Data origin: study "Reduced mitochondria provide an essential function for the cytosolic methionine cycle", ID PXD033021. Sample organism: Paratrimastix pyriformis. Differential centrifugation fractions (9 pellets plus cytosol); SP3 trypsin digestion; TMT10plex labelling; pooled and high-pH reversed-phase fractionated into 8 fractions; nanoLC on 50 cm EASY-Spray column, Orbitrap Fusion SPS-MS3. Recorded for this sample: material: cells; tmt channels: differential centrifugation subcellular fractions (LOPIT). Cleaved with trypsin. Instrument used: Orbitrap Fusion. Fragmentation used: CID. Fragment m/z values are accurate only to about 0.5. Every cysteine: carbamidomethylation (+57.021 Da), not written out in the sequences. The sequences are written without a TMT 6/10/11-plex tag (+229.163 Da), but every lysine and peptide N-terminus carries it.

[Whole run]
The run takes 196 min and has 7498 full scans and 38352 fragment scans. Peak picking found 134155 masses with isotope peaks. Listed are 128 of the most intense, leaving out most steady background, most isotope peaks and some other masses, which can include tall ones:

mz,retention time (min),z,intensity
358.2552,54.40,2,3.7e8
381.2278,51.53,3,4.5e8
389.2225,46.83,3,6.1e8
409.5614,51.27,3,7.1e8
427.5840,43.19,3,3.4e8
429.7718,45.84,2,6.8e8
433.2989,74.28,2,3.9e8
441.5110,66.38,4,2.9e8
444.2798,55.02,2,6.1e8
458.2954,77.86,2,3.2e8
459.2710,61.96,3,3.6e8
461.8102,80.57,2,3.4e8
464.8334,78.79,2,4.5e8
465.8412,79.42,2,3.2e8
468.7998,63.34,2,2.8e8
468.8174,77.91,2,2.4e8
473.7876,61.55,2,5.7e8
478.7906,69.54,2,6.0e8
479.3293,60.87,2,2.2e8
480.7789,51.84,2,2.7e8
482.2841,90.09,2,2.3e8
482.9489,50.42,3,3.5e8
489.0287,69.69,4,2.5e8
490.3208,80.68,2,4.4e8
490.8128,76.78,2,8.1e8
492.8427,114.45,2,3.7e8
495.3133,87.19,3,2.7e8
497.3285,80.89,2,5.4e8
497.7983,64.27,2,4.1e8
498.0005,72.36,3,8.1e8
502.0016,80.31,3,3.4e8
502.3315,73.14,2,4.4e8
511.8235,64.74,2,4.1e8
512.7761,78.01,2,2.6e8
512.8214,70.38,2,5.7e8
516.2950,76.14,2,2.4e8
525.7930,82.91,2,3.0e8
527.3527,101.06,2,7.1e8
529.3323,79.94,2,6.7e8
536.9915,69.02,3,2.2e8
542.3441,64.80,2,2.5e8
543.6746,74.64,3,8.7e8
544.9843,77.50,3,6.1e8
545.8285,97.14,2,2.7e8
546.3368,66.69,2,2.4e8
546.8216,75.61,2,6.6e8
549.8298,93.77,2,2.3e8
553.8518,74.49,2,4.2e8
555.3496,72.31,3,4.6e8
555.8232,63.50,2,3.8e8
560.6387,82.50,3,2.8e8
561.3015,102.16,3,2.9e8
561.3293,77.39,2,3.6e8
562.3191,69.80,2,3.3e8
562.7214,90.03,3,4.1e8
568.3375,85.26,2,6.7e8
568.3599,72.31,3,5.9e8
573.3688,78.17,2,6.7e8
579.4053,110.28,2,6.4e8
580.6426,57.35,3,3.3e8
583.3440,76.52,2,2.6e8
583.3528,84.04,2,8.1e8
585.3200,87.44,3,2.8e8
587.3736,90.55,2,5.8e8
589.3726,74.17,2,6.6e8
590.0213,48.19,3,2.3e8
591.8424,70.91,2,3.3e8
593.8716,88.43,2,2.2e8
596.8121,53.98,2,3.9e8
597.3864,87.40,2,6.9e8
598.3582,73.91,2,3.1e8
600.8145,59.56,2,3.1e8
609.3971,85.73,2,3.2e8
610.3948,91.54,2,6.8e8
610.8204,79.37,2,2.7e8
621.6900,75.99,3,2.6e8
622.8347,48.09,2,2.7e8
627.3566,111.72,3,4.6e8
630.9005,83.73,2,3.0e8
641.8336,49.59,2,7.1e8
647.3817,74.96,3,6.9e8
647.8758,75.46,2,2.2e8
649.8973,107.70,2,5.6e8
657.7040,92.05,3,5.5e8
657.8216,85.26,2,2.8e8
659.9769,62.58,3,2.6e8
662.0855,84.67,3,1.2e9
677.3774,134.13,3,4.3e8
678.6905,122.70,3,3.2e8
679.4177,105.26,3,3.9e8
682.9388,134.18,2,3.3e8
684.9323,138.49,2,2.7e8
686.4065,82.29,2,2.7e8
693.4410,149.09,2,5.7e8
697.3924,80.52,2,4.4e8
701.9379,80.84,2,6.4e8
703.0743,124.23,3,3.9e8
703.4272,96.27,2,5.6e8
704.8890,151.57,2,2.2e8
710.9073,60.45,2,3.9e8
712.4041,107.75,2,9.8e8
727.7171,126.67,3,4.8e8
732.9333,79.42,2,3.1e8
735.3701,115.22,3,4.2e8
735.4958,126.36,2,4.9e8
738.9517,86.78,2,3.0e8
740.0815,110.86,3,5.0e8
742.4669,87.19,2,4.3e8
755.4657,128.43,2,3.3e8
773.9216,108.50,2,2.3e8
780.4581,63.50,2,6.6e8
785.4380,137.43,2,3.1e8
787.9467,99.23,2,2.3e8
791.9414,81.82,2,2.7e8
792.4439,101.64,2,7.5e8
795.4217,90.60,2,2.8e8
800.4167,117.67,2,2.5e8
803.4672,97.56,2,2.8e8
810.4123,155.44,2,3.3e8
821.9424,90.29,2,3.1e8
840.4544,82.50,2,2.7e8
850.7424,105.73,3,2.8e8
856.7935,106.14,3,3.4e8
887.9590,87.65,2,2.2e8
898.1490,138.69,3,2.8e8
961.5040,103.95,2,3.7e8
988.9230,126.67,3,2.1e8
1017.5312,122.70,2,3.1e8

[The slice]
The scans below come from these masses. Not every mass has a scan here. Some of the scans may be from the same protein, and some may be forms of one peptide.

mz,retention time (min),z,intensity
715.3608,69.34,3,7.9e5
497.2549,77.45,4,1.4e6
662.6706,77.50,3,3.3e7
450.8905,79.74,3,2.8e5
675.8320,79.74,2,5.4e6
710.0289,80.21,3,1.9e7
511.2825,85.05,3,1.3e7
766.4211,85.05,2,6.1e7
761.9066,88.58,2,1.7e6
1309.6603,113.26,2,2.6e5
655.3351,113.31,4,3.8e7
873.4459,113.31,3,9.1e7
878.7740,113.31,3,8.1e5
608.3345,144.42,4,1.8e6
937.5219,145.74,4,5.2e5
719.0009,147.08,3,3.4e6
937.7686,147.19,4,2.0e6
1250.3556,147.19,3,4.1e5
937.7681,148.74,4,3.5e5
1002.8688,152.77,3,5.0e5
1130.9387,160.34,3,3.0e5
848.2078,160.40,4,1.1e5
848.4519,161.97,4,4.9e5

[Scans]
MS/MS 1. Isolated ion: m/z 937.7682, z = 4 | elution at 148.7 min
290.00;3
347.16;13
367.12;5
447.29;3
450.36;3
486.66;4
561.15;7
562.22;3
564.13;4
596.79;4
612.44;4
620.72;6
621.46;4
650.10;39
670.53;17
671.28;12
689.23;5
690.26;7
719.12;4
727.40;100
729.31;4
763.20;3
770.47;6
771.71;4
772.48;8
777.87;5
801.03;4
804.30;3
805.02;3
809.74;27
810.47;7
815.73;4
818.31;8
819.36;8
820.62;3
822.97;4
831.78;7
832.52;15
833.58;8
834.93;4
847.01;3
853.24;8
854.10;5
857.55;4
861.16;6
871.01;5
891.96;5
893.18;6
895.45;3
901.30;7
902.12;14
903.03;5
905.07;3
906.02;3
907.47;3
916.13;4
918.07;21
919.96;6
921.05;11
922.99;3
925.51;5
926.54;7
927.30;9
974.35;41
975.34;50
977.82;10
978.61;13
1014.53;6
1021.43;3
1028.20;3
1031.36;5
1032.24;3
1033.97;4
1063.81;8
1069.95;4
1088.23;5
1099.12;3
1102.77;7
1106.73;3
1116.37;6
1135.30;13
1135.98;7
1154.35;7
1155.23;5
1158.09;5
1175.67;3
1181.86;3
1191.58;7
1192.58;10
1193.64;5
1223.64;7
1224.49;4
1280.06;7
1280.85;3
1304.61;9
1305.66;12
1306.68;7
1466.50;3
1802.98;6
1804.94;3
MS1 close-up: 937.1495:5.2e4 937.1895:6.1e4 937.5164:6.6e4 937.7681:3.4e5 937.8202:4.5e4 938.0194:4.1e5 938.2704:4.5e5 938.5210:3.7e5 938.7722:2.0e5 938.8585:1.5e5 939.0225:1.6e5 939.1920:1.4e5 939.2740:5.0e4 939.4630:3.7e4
ID: KAQLAVGNVLPIGNLPEGTIICNVEQN(+0.98)VGDR
How sure: favoured, 65%
Not ruled out: KAQLAVGNVLPIGNLPEGTIICNVEQ(+0.98)NVGDR [outside chance, 15%]; anything else [outside chance, 20%]
The doubt is over which residue is modified.
Interpreted peaks, assuming the first: 290.00 (y2) | 347.16 (y3) | 561.15 (y5) | 562.22 (y5+i) | 670.53 (b9^2) | 671.28 (y6-18) | 689.23 (y6) | 727.40 (b10^2) | 818.31 (y7) | 832.52 (b12^2) | 853.24 (y15^2) | 974.35 (b15^2) | 1031.36 (y9) | 1032.24 (y9+i) | 1191.58 (y10) | 1304.61 (y11)

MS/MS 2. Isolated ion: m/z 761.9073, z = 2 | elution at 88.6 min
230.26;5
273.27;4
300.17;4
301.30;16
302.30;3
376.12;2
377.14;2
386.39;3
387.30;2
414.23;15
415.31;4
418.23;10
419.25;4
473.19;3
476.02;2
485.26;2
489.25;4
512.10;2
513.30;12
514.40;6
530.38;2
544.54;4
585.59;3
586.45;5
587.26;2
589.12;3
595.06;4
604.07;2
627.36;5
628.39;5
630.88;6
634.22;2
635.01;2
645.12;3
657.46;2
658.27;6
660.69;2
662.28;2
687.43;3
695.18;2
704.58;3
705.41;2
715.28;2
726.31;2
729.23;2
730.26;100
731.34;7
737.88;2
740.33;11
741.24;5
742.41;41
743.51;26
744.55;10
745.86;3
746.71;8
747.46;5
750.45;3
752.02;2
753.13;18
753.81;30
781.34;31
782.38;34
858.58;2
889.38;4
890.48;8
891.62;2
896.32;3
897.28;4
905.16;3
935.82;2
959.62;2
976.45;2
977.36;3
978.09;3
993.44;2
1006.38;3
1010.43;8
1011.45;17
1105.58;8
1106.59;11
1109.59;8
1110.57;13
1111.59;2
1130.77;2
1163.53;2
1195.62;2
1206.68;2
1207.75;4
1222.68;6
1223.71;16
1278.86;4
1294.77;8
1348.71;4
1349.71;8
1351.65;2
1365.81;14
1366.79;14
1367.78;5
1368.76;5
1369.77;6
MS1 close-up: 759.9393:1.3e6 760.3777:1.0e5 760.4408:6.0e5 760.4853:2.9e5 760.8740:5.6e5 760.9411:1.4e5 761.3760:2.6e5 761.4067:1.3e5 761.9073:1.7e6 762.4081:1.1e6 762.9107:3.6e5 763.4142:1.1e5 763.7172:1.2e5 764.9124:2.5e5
ID: ALVNDFSETAAR
How sure: secure, 99%
Interpreted peaks: 273.27 (a1) | 300.17 (y3-17) | 301.30 (b1) | 414.23 (b2) | 415.31 (b2+i) | 418.23 (y4) | 419.25 (y4+i) | 513.30 (b3) | 514.40 (b3+i) | 627.36 (b4) | 634.22 (y6) | 742.41 (b5) | 743.51 (b5+i) | 753.13 (precursor-18^2) | 753.81 (precursor-17^2) | 781.34 (y7) | 896.32 (y8) | 976.45 (b7) | 993.44 (y9-17) | 1010.43 (y9) | 1105.58 (b8) | 1109.59 (y10) | 1206.68 (b9) | 1222.68 (y11) | 1348.71 (b11)

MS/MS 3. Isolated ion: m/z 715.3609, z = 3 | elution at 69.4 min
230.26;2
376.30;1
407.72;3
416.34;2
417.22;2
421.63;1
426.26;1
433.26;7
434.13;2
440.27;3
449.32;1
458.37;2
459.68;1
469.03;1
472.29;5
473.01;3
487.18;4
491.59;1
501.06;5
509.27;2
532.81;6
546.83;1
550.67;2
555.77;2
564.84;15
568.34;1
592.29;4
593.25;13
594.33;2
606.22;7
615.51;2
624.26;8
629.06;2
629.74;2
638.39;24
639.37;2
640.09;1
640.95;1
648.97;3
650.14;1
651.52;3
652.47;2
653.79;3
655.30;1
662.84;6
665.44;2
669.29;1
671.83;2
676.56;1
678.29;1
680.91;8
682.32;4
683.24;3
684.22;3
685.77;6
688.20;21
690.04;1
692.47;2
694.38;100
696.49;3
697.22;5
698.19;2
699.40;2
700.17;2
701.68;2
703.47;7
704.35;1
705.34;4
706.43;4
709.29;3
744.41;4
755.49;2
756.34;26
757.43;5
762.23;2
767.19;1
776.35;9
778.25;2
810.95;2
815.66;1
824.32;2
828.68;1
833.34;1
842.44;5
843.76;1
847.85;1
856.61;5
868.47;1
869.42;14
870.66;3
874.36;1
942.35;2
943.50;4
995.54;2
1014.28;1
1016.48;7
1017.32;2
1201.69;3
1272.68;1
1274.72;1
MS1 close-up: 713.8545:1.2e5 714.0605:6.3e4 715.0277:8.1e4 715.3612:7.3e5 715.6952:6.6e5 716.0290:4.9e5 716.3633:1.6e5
ID: AAEGM(+15.99)HTGQFIYCGK
How sure: secure, 99%
Interpreted peaks: 433.26 (y2) | 434.13 (y2+i) | 472.29 (b7^2) | 564.84 (b9^2) | 593.25 (y3) | 594.33 (y3+i) | 638.39 (b10^2) | 694.38 (b11^2) | 705.34 (b5) | 756.34 (y4) | 757.43 (y4+i) | 776.35 (b12^2) | 842.44 (b6) | 869.42 (y5) | 943.50 (b7) | 1016.48 (y6) | 1017.32 (y6+i) | 1201.69 (y8)

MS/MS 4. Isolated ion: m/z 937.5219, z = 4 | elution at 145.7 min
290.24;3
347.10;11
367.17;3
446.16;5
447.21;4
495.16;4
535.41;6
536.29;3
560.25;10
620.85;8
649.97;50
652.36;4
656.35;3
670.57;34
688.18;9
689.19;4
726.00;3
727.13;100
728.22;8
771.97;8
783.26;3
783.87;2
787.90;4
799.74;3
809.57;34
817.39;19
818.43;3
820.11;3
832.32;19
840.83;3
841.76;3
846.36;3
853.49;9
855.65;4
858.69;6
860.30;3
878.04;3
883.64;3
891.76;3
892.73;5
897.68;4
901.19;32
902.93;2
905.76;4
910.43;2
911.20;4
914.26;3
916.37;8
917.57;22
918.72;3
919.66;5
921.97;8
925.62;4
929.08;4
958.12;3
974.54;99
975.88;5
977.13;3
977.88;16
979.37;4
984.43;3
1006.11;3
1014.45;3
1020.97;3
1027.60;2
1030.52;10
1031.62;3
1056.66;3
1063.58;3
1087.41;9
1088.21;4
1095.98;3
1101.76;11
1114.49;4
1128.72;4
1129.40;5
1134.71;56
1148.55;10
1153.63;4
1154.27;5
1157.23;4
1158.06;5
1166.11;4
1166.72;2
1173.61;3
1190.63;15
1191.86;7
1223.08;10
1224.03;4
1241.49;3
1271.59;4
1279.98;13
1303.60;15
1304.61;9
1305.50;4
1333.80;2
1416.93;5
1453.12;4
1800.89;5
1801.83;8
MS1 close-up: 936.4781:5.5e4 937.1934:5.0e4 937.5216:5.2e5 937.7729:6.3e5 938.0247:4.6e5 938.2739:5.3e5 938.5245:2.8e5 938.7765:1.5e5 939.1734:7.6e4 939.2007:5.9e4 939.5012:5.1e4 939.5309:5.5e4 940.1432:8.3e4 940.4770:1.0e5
ID: KAQLAVGNVLPIGNLPEGTIICNVEQNVGDR
How sure: secure, 99%
Interpreted peaks: 290.24 (y2) | 347.10 (y3) | 446.16 (y4) | 535.41 (b6^2) | 560.25 (y5) | 620.85 (b8^2) | 652.36 (y11^2) | 670.57 (b9^2) | 688.18 (y6) | 689.19 (y6+i) | 727.13 (b10^2) | 787.90 (y14^2) | 817.39 (y7) | 818.43 (y7+i) | 832.32 (b12^2) | 901.19 (y16^2) | 916.37 (y8) | 917.57 (b14^2) | 974.54 (b15^2) | 1014.45 (y18^2) | 1030.52 (y9) | 1031.62 (y9+i) | 1087.41 (b17^2) | 1148.55 (y21^2) | 1166.11 (b19^2) | 1190.63 (y10) | 1223.08 (b20^2) | 1303.60 (y11) | 1304.61 (y11+i) | 1800.89 (y16)

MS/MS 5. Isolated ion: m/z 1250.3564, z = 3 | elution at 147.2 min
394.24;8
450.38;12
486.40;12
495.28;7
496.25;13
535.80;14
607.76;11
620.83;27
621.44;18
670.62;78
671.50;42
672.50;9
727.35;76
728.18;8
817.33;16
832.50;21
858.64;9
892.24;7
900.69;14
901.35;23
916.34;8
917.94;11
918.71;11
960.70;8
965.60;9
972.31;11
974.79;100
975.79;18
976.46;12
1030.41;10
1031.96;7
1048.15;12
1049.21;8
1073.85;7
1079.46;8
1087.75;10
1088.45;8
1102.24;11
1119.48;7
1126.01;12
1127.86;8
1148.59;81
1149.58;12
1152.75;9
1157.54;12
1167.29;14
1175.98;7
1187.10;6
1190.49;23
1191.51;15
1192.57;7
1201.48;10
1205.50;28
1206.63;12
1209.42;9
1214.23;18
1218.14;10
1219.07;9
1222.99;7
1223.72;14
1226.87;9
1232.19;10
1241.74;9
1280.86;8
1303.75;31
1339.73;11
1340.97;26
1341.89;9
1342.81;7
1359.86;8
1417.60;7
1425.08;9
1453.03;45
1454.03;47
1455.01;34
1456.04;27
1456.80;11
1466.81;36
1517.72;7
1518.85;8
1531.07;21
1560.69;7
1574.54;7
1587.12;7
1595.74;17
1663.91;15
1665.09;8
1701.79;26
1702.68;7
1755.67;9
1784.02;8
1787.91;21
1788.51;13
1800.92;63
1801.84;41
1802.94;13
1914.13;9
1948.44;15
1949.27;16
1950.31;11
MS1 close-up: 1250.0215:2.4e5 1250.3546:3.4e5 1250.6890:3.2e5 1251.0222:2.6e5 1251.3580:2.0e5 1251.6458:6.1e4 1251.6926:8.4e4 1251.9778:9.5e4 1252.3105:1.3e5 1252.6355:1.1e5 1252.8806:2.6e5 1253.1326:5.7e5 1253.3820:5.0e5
ID: KAQ(+0.98)LAVGNVLPIGNLPEGTIICNVEQNVGDR at M+1
How sure: favoured, 70%
Not ruled out: KAQLAVGN(+0.98)VLPIGNLPEGTIICNVEQNVGDR at M+1 [outside chance, 10%]; KAQLAVGNVLPIGN(+0.98)LPEGTIICNVEQNVGDR at M+1 [outside chance, 5%]
Interpreted peaks, assuming the first: 394.24 (b3^2) | 486.40 (b5^2) | 621.44 (b8^2) | 727.35 (b10^2) | 817.33 (y7) | 892.24 (y16-18^2) | 900.69 (b4) | 901.35 (y16^2) | 974.79 (b15^2) | 1087.75 (b17^2) | 1127.86 (b7) | 1190.49 (y10) | 1191.51 (y10+i) | 1241.74 (b8) | 1303.75 (y11) | 1339.73 (y25^2) | 1340.97 (b9) | 1341.89 (b9+i) | 1359.86 (b22^2) | 1425.08 (y27^2) | 1454.03 (b10) | 1455.01 (b10+i) | 1466.81 (b24^2) | 1517.72 (y13) | 1518.85 (y13+i) | 1531.07 (b25^2) | 1701.79 (b28^2) | 1784.02 (y16-17) | 1787.91 (b30^2) | 1800.92 (y16) | 1801.84 (y16+i) | 1914.13 (y17) | 1948.44 (b15) | 1949.27 (b15+i)

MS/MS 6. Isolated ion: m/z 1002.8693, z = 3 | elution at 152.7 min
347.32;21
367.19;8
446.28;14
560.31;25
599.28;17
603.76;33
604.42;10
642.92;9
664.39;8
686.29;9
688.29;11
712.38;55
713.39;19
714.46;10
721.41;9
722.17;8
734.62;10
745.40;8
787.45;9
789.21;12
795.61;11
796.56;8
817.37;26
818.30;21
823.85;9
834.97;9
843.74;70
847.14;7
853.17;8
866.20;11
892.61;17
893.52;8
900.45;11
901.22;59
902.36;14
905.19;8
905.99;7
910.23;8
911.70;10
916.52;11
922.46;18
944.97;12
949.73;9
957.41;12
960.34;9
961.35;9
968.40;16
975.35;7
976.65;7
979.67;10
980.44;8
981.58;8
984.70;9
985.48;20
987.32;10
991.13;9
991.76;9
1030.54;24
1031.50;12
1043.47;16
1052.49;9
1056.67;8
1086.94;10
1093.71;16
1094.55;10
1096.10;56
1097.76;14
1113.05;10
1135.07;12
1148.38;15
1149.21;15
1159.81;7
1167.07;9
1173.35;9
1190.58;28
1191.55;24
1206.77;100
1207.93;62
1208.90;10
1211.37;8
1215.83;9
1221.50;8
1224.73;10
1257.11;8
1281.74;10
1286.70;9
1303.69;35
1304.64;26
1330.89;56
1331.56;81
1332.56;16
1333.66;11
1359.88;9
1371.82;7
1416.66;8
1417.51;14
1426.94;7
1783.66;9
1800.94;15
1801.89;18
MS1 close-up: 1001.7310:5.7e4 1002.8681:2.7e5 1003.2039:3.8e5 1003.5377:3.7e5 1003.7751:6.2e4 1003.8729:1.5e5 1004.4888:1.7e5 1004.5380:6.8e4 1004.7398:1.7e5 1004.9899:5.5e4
Relative to scan 4, the neutral mass is about 740.47 Da lighter. Shared peaks include that scan's y7, y8, y9, y10, y11, y16, y16^2 and y21^2.
ID: VGNVLPIGNLPEGTIICNVEQNVGDR
How sure: secure, 99%
Interpreted peaks: 347.32 (y3) | 446.28 (y4) | 560.31 (y5) | 599.28 (b4) | 688.29 (y6) | 712.38 (b5) | 713.39 (b5+i) | 745.40 (b13^2) | 817.37 (y7) | 843.74 (b15-18^2) | 901.22 (y16^2) | 916.52 (y8) | 922.46 (b7) | 957.41 (y17^2) | 979.67 (b8) | 1030.54 (y9) | 1031.50 (y9+i) | 1043.47 (y19^2) | 1093.71 (b9) | 1094.55 (b9+i) | 1096.10 (b19^2) | 1148.38 (y21^2) | 1190.58 (y10) | 1191.55 (y10+i) | 1206.77 (b10) | 1207.93 (b10+i) | 1286.70 (b11-17 or y11-17) | 1303.69 (y11) | 1304.64 (y11+i) | 1330.89 (b23^2) | 1416.66 (y12) | 1800.94 (y16) | 1801.89 (y16+i)

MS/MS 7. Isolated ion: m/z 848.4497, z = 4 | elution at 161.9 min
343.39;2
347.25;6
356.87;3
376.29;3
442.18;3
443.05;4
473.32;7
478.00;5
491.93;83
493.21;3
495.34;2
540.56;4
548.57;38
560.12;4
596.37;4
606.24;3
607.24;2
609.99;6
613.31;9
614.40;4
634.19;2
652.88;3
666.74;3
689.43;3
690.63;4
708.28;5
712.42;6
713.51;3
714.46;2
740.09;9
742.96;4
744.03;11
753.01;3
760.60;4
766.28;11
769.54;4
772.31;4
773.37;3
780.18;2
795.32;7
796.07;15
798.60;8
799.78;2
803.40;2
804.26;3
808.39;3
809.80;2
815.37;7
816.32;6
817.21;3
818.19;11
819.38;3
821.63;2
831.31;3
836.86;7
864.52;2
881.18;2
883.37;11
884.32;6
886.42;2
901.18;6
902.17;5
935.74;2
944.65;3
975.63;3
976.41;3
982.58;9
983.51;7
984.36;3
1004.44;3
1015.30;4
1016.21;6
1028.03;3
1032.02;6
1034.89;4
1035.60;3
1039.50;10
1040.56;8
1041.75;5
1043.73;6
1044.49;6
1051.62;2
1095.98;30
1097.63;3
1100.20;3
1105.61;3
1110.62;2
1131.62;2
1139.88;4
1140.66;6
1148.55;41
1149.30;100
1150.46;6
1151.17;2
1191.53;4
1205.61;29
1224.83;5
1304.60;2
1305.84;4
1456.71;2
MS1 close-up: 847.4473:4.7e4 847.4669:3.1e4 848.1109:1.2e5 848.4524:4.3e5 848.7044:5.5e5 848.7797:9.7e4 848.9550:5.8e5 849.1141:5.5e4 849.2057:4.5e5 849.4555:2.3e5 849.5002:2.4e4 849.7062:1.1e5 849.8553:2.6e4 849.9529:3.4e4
Compared with scan 4, the neutral mass is about 356.29 Da lighter. Recurring here: that scan's y3 and y21^2. Moved by the same mass, divided by the ion's charge: that scan's b10^2 to 548.57 (b9^2 here).
ID: AQLAVGNVLPIGNLPEGTIICNVEQ(+0.98)NVGDR
How sure: favoured, 70%
Not ruled out: AQLAVGNVLPIGNLPEGTIICNVEQN(+0.98)VGDR [outside chance, 15%]; AQLAVGNVLPIGNLPEGTIICN(+0.98)VEQNVGDR [outside chance, 10%]
The doubt is over which residue is modified.
Interpreted peaks, assuming the first: 347.25 (y3) | 491.93 (b8^2) | 548.57 (b9^2) | 613.31 (b4) | 614.40 (b4+i) | 712.42 (b5) | 713.51 (b5+i) | 769.54 (b6) | 818.19 (y7) | 819.38 (y7+i) | 883.37 (b7) | 884.32 (b7+i) | 982.58 (b8) | 983.51 (b8+i) | 1148.55 (y21^2) | 1191.53 (y10) | 1304.60 (y11) | 1305.84 (b11)

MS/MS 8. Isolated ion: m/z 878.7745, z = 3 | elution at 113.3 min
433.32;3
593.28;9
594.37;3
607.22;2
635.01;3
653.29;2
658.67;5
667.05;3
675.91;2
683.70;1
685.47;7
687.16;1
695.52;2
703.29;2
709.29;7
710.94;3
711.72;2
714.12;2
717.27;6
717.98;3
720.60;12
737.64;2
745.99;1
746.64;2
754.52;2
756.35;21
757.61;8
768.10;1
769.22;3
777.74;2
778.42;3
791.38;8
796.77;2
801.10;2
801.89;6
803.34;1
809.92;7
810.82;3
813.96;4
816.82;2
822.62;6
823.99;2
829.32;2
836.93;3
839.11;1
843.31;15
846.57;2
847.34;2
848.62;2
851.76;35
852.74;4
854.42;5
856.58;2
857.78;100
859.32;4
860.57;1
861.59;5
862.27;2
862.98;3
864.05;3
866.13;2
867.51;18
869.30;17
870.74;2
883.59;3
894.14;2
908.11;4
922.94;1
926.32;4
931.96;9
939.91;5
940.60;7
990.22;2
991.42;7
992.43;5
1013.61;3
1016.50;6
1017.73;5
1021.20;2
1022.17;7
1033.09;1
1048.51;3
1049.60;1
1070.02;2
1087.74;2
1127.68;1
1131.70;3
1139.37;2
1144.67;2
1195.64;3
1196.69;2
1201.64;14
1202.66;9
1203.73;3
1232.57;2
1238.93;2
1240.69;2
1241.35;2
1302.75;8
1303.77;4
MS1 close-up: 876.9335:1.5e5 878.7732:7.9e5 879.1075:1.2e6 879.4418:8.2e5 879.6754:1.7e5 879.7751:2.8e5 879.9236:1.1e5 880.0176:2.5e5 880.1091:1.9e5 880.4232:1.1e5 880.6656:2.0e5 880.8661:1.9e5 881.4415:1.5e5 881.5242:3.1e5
Compared with scan 3, this peptide measures about 490.24 Da heavier. Recurring here: scan 3's y2, y3, y4, y5, y6 and y8. Shifted by that mass, divided by the ion's charge: scan 3's b5 to 1195.64 (b9 here), b9^2 to 809.92 (b13^2 here).
ID: ETFLAAEGM(+15.99)HTGQFIYCGK
How sure: secure, 99%
Interpreted peaks: 433.32 (y2) | 593.28 (y3) | 594.37 (y3+i) | 720.60 (y10^2) | 756.35 (y4) | 791.38 (b5) | 809.92 (b13^2) | 869.30 (y5) | 991.42 (b7) | 992.43 (b7+i) | 1016.50 (y6) | 1048.51 (b8) | 1049.60 (b8+i) | 1195.64 (b9) | 1196.69 (b9+i) | 1201.64 (y8) | 1202.66 (y8+i) | 1302.75 (y9) | 1303.77 (y9+i)

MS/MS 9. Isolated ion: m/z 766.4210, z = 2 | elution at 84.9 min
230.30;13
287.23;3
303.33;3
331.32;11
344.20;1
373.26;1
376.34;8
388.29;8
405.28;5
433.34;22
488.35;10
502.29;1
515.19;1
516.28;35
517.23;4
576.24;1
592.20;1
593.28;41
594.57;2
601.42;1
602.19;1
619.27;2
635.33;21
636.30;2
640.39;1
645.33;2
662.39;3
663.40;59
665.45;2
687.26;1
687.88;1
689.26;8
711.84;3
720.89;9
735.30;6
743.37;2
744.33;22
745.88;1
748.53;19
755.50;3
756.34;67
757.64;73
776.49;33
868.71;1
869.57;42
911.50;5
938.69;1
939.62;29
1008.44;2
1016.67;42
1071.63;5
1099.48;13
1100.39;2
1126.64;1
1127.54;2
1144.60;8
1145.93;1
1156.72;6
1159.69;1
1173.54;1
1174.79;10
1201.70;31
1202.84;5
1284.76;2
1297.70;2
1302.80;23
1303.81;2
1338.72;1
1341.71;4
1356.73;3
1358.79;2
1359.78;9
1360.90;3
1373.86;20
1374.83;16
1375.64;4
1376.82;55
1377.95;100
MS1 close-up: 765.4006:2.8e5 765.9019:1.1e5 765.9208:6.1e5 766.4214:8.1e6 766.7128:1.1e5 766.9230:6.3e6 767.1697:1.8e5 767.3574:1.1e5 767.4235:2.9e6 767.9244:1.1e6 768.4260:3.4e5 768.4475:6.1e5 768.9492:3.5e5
Compared with scan 3, this peptide measures about 612.23 Da lighter. Recurring here: scan 3's y2, y3, y4, y5, y6 and y8. Moved by the same mass: that scan's b7 to 331.32 (b1 here).
ID: TGQFIYCGK
How sure: secure, 99%
Interpreted peaks: 303.33 (a1) | 331.32 (b1) | 376.34 (y1) | 388.29 (b2) | 433.34 (y2) | 488.35 (a3) | 516.28 (b3) | 517.23 (b3+i) | 593.28 (y3) | 635.33 (a4) | 663.40 (b4) | 748.53 (a5) | 756.34 (y4) | 757.64 (precursor-18^2) | 776.49 (b5) | 869.57 (y5) | 911.50 (a6) | 939.62 (b6) | 1016.67 (y6) | 1071.63 (a7) | 1099.48 (b7) | 1100.39 (b7+i) | 1127.54 (y7-17) | 1144.60 (y7) | 1156.72 (b8) | 1201.70 (y8) | 1202.84 (y8+i)

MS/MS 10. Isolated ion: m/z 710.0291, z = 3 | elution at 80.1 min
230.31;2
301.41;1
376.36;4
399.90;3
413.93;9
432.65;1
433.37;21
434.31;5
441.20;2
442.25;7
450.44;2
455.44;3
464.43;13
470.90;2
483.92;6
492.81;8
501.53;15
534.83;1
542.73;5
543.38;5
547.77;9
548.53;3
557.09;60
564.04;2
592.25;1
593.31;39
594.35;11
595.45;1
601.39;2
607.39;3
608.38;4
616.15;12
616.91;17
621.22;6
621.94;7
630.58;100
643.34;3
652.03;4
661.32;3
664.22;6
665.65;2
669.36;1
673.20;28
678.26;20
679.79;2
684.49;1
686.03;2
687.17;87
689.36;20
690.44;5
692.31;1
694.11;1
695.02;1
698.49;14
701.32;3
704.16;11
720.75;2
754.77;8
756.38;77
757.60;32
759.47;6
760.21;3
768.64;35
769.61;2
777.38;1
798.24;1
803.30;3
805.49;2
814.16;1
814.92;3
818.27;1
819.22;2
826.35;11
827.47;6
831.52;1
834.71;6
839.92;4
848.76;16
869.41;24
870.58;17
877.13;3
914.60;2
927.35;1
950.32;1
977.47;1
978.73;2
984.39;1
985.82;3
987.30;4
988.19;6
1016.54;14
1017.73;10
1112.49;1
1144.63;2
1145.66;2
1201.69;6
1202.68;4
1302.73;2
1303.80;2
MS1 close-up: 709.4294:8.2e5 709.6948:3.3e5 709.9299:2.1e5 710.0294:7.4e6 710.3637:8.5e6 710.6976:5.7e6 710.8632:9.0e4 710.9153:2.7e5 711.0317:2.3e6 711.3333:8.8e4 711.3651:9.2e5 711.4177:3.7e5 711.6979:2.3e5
Against scan 3, the neutral mass is about 16.00 Da lighter. Shared peaks include scan 3's y2, y3, y4, y5, y6 and y8. Moved by the same mass, divided by the ion's charge: scan 3's b5 to 689.36, b6 to 826.35, b7^2 to 464.43, b9^2 to 557.09, b10^2 to 630.58.
ID: AAEGMHTGQFIYCGK
How sure: secure, 99%
Interpreted peaks: 376.36 (y1) | 413.93 (b6^2) | 433.37 (y2) | 434.31 (y2+i) | 464.43 (b7^2) | 492.81 (b8^2) | 547.77 (b9-18^2) | 557.09 (b9^2) | 593.31 (y3) | 594.35 (y3+i) | 630.58 (b10^2) | 652.03 (y9^2) | 661.32 (a5) | 678.26 (b11-18^2 or b11-17^2) | 687.17 (b11^2) | 689.36 (b5) | 690.44 (b5+i) | 704.16 (precursor-18^3) | 756.38 (y4) | 768.64 (b12^2) | 826.35 (b6) | 827.47 (b6+i) | 848.76 (b13^2) | 869.41 (y5) | 870.58 (y5+i) | 877.13 (b14^2) | 1016.54 (y6) | 1017.73 (y6+i) | 1112.49 (b9) | 1144.63 (y7) | 1145.66 (y7+i) | 1201.69 (y8) | 1202.68 (y8+i) | 1302.73 (y9)

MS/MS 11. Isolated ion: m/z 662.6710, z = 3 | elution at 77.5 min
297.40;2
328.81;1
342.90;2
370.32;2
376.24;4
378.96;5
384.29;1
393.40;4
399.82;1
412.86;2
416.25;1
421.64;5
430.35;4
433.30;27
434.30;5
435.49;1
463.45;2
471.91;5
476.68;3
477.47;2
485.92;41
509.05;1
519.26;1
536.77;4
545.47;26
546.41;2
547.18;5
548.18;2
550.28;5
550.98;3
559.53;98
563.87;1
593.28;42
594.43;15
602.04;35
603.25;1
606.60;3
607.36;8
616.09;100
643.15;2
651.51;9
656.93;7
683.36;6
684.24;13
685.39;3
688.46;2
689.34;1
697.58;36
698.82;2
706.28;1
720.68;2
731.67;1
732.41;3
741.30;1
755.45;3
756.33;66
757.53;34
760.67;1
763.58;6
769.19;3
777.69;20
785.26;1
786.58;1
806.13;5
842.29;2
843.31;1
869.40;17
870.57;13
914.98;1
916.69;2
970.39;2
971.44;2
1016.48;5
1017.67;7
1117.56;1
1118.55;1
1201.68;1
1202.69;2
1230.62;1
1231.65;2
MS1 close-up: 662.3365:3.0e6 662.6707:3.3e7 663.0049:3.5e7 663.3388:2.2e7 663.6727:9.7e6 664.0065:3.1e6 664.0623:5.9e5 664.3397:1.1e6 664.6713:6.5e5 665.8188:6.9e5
Against scan 10, this peptide measures about 142.07 Da lighter. Shared peaks include that scan's y1, y2, y3, y4, y5 and y6. Shifted by that mass, divided by the ion's charge: scan 10's b5 to 547.18 (b3 here), b6 to 684.24 (b4 here), b8^2 to 421.64 (b6^2 here), b9 to 970.39 (b7 here), b9^2 to 485.92 (b7^2 here).
ID: EGMHTGQFIYCGK
How sure: secure, 99%
Interpreted peaks: 376.24 (y1) | 421.64 (b6^2) | 433.30 (y2) | 434.30 (y2+i) | 476.68 (b7-18^2) | 485.92 (b7^2) | 547.18 (b3) | 548.18 (b3+i) | 550.28 (b8-18^2) | 559.53 (b8^2) | 593.28 (y3) | 594.43 (y3+i) | 616.09 (b9^2) | 651.51 (y9^2) | 684.24 (b4) | 685.39 (b4+i) | 688.46 (b10-18^2) | 697.58 (b10^2) | 756.33 (y4) | 777.69 (b11^2) | 869.40 (y5) | 970.39 (b7) | 971.44 (b7+i) | 1016.48 (y6)

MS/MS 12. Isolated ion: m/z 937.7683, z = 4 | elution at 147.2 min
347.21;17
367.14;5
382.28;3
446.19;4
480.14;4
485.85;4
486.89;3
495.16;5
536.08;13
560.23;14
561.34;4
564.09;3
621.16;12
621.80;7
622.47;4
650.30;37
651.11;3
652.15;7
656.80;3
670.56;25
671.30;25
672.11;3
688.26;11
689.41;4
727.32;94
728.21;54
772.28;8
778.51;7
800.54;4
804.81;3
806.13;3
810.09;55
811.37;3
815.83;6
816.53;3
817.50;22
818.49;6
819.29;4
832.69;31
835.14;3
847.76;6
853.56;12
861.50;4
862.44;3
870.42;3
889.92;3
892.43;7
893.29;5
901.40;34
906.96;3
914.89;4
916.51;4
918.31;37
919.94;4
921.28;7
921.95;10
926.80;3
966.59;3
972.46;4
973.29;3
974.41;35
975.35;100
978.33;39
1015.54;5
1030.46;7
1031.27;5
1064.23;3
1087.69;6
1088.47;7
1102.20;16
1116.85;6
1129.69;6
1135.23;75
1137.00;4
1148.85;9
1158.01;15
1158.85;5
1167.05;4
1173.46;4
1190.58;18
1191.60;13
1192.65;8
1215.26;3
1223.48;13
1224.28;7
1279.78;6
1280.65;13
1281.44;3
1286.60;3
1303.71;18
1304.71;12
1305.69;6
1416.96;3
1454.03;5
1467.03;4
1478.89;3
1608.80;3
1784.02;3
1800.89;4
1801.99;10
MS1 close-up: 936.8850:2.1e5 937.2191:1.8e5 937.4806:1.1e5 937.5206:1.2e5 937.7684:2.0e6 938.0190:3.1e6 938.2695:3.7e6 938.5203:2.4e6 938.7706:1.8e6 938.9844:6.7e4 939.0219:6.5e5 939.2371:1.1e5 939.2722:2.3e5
ID: KAQLAVGN(+0.98)VLPIGNLPEGTIICNVEQNVGDR
How sure: uncertain, 50%
Not ruled out: KAQ(+0.98)LAVGNVLPIGNLPEGTIICNVEQNVGDR [outside chance, 35%]; anything else [outside chance, 15%]
The doubt is over which residue is modified.
Interpreted peaks, assuming the first: 347.21 (y3) | 446.19 (y4) | 560.23 (y5) | 561.34 (y5+i) | 671.30 (b9^2 or y6-17) | 688.26 (y6) | 689.41 (y6+i) | 727.32 (b10^2) | 817.50 (y7) | 818.49 (y7+i) | 832.69 (b12^2) | 901.40 (y16^2) | 916.51 (y8) | 918.31 (b14^2) | 974.41 (b15^2) | 1030.46 (y9) | 1031.27 (y9+i) | 1087.69 (b17^2) | 1158.01 (b19-18^2) | 1190.58 (y10) | 1191.60 (y10+i) | 1223.48 (b20^2) | 1279.78 (b21^2) | 1286.60 (y11-17) | 1303.71 (y11) | 1304.71 (y11+i) | 1454.03 (b10) | 1800.89 (y16)

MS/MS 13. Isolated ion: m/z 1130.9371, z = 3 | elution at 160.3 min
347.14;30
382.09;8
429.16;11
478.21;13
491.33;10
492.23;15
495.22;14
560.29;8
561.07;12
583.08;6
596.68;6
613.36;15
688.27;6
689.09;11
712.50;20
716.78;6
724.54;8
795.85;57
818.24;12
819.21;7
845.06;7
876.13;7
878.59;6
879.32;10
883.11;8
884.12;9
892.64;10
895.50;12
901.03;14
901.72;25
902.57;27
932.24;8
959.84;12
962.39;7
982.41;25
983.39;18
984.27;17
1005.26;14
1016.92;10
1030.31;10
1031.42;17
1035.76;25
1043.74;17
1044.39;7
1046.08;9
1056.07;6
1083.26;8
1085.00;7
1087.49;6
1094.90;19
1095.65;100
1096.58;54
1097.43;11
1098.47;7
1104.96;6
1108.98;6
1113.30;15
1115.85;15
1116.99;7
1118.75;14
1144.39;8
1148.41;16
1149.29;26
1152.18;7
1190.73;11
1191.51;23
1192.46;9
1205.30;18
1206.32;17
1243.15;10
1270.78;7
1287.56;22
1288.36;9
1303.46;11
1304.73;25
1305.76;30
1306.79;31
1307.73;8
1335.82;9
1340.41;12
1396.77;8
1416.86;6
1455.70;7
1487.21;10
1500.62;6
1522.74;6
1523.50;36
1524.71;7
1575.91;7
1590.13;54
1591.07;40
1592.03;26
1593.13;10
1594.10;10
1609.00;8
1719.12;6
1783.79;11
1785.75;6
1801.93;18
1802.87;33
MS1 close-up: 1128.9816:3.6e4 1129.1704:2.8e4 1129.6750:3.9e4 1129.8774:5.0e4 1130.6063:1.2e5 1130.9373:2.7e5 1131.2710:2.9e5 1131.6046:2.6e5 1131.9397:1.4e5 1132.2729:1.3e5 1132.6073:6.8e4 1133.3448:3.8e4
Against scan 4, the neutral mass is about 356.27 Da lighter. Recurring here: scan 4's y3, y5 and y21^2.
ID: AQLAVGNVLPIGNLPEGTIICNVEQ(+0.98)NVGDR
How sure: uncertain, 55%
Not ruled out: AQLAVGNVLPIGNLPEGTIICNVEQN(+0.98)VGDR [outside chance, 20%]; AQLAVGNVLPIGNLPEGTIICN(+0.98)VEQNVGDR [outside chance, 15%]
The doubt is over which residue is modified.
Interpreted peaks, assuming the first: 347.14 (y3) | 429.16 (b2 or y4-17) | 560.29 (y5) | 613.36 (b4) | 689.09 (y6) | 712.50 (b5) | 795.85 (b14^2) | 818.24 (y7) | 819.21 (y7+i) | 892.64 (y16-18^2) | 901.72 (y16^2) | 982.41 (b8) | 983.39 (b8+i) | 1031.42 (y9) | 1043.74 (y19^2) | 1044.39 (b19^2) | 1095.65 (b9) | 1096.58 (b9+i) | 1148.41 (y21^2) | 1191.51 (y10) | 1192.46 (y10+i) | 1205.30 (y22^2) | 1287.56 (b23^2 or y11-17) | 1304.73 (y11) | 1305.76 (b11) | 1340.41 (y25^2) | 1500.62 (y13-18) | 1522.74 (b27^2) | 1575.91 (y14) | 1590.13 (b14) | 1591.07 (b14+i) | 1609.00 (b29^2) | 1801.93 (y16)

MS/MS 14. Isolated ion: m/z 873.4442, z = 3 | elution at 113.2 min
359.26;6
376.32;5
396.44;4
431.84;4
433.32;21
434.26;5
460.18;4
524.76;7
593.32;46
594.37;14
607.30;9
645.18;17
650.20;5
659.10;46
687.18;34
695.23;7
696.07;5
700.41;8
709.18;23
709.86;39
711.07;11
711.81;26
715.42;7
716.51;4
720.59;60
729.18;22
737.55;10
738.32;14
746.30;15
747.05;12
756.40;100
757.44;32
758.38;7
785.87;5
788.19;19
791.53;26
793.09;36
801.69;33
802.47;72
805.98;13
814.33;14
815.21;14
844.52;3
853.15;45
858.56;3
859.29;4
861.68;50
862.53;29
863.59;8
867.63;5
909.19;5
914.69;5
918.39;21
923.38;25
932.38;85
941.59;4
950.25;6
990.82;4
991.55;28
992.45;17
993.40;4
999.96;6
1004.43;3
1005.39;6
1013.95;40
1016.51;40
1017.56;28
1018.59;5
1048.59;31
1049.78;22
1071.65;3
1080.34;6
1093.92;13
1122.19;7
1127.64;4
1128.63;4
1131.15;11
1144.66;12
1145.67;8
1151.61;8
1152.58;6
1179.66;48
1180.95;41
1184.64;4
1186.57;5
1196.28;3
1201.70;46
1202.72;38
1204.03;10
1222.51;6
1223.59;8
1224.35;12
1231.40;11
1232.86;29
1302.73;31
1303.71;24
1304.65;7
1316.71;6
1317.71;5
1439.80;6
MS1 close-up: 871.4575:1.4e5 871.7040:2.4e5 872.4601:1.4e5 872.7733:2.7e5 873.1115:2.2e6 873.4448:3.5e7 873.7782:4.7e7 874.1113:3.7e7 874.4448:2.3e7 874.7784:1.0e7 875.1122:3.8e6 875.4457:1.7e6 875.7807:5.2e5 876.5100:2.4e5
Relative to scan 8, this peptide measures about 15.99 Da lighter. Recurring here: that scan's b7, b8, y2, y3, y4, y6, y8 and y9. Moved by the same mass, divided by the ion's charge: that scan's b9 to 1179.66, b13^2 to 801.69.
ID: ETFLAAEGMHTGQFIYCGK
How sure: secure, 99%
Interpreted peaks: 376.32 (y1) | 433.32 (y2) | 434.26 (y2+i) | 460.18 (b2) | 593.32 (y3) | 594.37 (y3+i) | 607.30 (b3) | 659.10 (b10^2) | 700.41 (b11-18^2) | 729.18 (b12-18^2) | 738.32 (b12^2 or y4-18) | 756.40 (y4) | 757.44 (y4+i) | 785.87 (y11^2) | 791.53 (b5) | 793.09 (b13-18^2) | 801.69 (b13^2) | 814.33 (y12^2) | 844.52 (b6-18) | 914.69 (y14^2) | 932.38 (b15^2) | 991.55 (b7) | 992.45 (b7+i) | 1013.95 (b16^2) | 1016.51 (y6) | 1017.56 (y6+i) | 1048.59 (b8) | 1049.78 (b8+i) | 1093.92 (b17^2) | 1127.64 (y7-17) | 1144.66 (y7) | 1145.67 (y7+i) | 1179.66 (b9) | 1184.64 (y8-17) | 1201.70 (y8) | 1202.72 (y8+i) | 1302.73 (y9) | 1303.71 (y9+i) | 1316.71 (b10) | 1317.71 (b10+i) | 1439.80 (y10)

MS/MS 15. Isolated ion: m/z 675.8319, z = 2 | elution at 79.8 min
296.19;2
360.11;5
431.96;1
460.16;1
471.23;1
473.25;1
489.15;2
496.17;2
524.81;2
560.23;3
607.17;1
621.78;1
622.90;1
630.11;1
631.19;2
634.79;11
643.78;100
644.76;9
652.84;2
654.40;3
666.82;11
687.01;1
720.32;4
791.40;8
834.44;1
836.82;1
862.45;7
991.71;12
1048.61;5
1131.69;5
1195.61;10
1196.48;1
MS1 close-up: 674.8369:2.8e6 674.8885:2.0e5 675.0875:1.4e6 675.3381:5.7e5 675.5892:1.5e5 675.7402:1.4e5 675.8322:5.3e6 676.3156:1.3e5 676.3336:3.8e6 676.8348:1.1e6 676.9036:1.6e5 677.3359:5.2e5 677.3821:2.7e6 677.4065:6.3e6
Compared with scan 8, the neutral mass is about 1283.65 Da lighter. The peaks in common include that scan's b5, b8 and b9.
ID: ETFLAAEGM(+15.99)H
How sure: secure, 99%
Interpreted peaks: 360.11 (y3) | 489.15 (y4) | 560.23 (y5) | 631.19 (y6) | 666.82 (precursor-18^2) | 720.32 (b4) | 791.40 (b5) | 862.45 (b6) | 1048.61 (b8) | 1195.61 (b9) | 1196.48 (b9+i)

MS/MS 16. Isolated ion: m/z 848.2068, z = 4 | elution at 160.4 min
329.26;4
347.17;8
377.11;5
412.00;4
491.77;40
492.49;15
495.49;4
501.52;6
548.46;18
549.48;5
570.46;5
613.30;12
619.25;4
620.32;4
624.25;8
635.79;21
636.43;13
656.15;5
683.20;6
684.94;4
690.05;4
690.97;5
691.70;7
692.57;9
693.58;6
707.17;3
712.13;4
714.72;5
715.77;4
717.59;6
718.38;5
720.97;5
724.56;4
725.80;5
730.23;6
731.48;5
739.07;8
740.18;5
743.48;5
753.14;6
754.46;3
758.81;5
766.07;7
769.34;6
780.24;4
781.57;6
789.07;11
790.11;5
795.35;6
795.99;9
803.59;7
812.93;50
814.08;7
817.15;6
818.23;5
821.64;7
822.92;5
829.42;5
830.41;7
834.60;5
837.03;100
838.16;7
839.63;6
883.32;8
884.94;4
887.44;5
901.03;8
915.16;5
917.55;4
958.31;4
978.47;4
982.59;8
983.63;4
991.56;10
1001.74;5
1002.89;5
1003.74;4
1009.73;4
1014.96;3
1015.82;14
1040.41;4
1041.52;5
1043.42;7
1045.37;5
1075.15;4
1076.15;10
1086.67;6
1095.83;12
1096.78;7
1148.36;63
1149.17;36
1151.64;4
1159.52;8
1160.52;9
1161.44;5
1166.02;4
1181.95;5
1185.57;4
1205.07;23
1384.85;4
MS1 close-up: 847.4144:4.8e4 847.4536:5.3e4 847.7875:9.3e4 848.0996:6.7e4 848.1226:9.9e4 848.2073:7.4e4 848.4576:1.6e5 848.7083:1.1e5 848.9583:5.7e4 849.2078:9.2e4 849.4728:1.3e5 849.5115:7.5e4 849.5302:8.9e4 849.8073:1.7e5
Against scan 4, this peptide measures about 357.26 Da lighter. The peaks in common include that scan's y3, y16^2 and y21^2. Shifted by that mass, divided by the ion's charge: that scan's b9^2 to 491.77 (b8^2 here), b10^2 to 548.46 (b9^2 here).
ID: AQLAVGNVLPIGNLPEGTIICNVEQNVGDR
How sure: probable, 90%
Interpreted peaks: 347.17 (y3) | 491.77 (b8^2) | 548.46 (b9^2) | 613.30 (b4) | 769.34 (b6) | 883.32 (b7) | 901.03 (y16^2) | 982.59 (b8) | 983.63 (b8+i) | 1095.83 (b9) | 1096.78 (b9+i) | 1148.36 (y21^2) | 1205.07 (y22^2)

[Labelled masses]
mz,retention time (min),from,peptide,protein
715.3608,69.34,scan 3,AAEGM(+15.99)HTGQFIYCGK,60S ribosomal protein L8-3 (A0ABQ8UP62)
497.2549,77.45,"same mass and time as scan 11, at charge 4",EGMHTGQFIYCGK,60S ribosomal protein L8-3 (A0ABQ8UP62)
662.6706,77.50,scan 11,EGMHTGQFIYCGK,60S ribosomal protein L8-3 (A0ABQ8UP62)
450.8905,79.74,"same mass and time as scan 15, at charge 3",ETFLAAEGM(+15.99)H,60S ribosomal protein L8-3 (A0ABQ8UP62)
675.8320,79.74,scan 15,ETFLAAEGM(+15.99)H,60S ribosomal protein L8-3 (A0ABQ8UP62)
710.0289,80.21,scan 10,AAEGMHTGQFIYCGK,60S ribosomal protein L8-3 (A0ABQ8UP62)
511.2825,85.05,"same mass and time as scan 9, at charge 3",TGQFIYCGK,60S ribosomal protein L8-3 (A0ABQ8UP62)
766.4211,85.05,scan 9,TGQFIYCGK,60S ribosomal protein L8-3 (A0ABQ8UP62)
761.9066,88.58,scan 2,ALVNDFSETAAR,60S ribosomal protein L8-3 (A0ABQ8UP62)
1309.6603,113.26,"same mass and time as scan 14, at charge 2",ETFLAAEGMHTGQFIYCGK,60S ribosomal protein L8-3 (A0ABQ8UP62)
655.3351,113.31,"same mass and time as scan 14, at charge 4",ETFLAAEGMHTGQFIYCGK,60S ribosomal protein L8-3 (A0ABQ8UP62)
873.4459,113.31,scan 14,ETFLAAEGMHTGQFIYCGK,60S ribosomal protein L8-3 (A0ABQ8UP62)
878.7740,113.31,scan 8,ETFLAAEGM(+15.99)HTGQFIYCGK,60S ribosomal protein L8-3 (A0ABQ8UP62)
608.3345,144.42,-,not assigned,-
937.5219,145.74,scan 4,KAQLAVGNVLPIGNLPEGTIICNVEQNVGDR,60S ribosomal protein L8-3 (A0ABQ8UP62)
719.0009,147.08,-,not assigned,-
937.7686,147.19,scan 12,KAQLAVGN(+0.98)VLPIGNLPEGTIICNVEQNVGDR (site uncertain),60S ribosomal protein L8-3 (A0ABQ8UP62)
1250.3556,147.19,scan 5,KAQ(+0.98)LAVGNVLPIGNLPEGTIICNVEQNVGDR at M+1 (uncertain),60S ribosomal protein L8-3 (A0ABQ8UP62)
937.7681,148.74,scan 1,KAQLAVGNVLPIGNLPEGTIICNVEQN(+0.98)VGDR (site uncertain),60S ribosomal protein L8-3 (A0ABQ8UP62)
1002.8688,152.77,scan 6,VGNVLPIGNLPEGTIICNVEQNVGDR,60S ribosomal protein L8-3 (A0ABQ8UP62)
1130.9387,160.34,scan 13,AQLAVGNVLPIGNLPEGTIICNVEQ(+0.98)NVGDR (site uncertain),60S ribosomal protein L8-3 (A0ABQ8UP62)
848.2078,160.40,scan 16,AQLAVGNVLPIGNLPEGTIICNVEQNVGDR,60S ribosomal protein L8-3 (A0ABQ8UP62)
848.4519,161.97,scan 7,AQLAVGNVLPIGNLPEGTIICNVEQ(+0.98)NVGDR (site uncertain),60S ribosomal protein L8-3 (A0ABQ8UP62)

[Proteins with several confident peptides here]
- Scans 1, 2, 3, 4, 5, 6, 7, 8, 9, 10, 11, 12, 13, 14, 15 and 16: 9 peptides of 60S ribosomal protein L8-3 (PAPYR_2809, A0ABQ8UP62). These scans cover residues 106-117 and 567-616 of its 748 residues.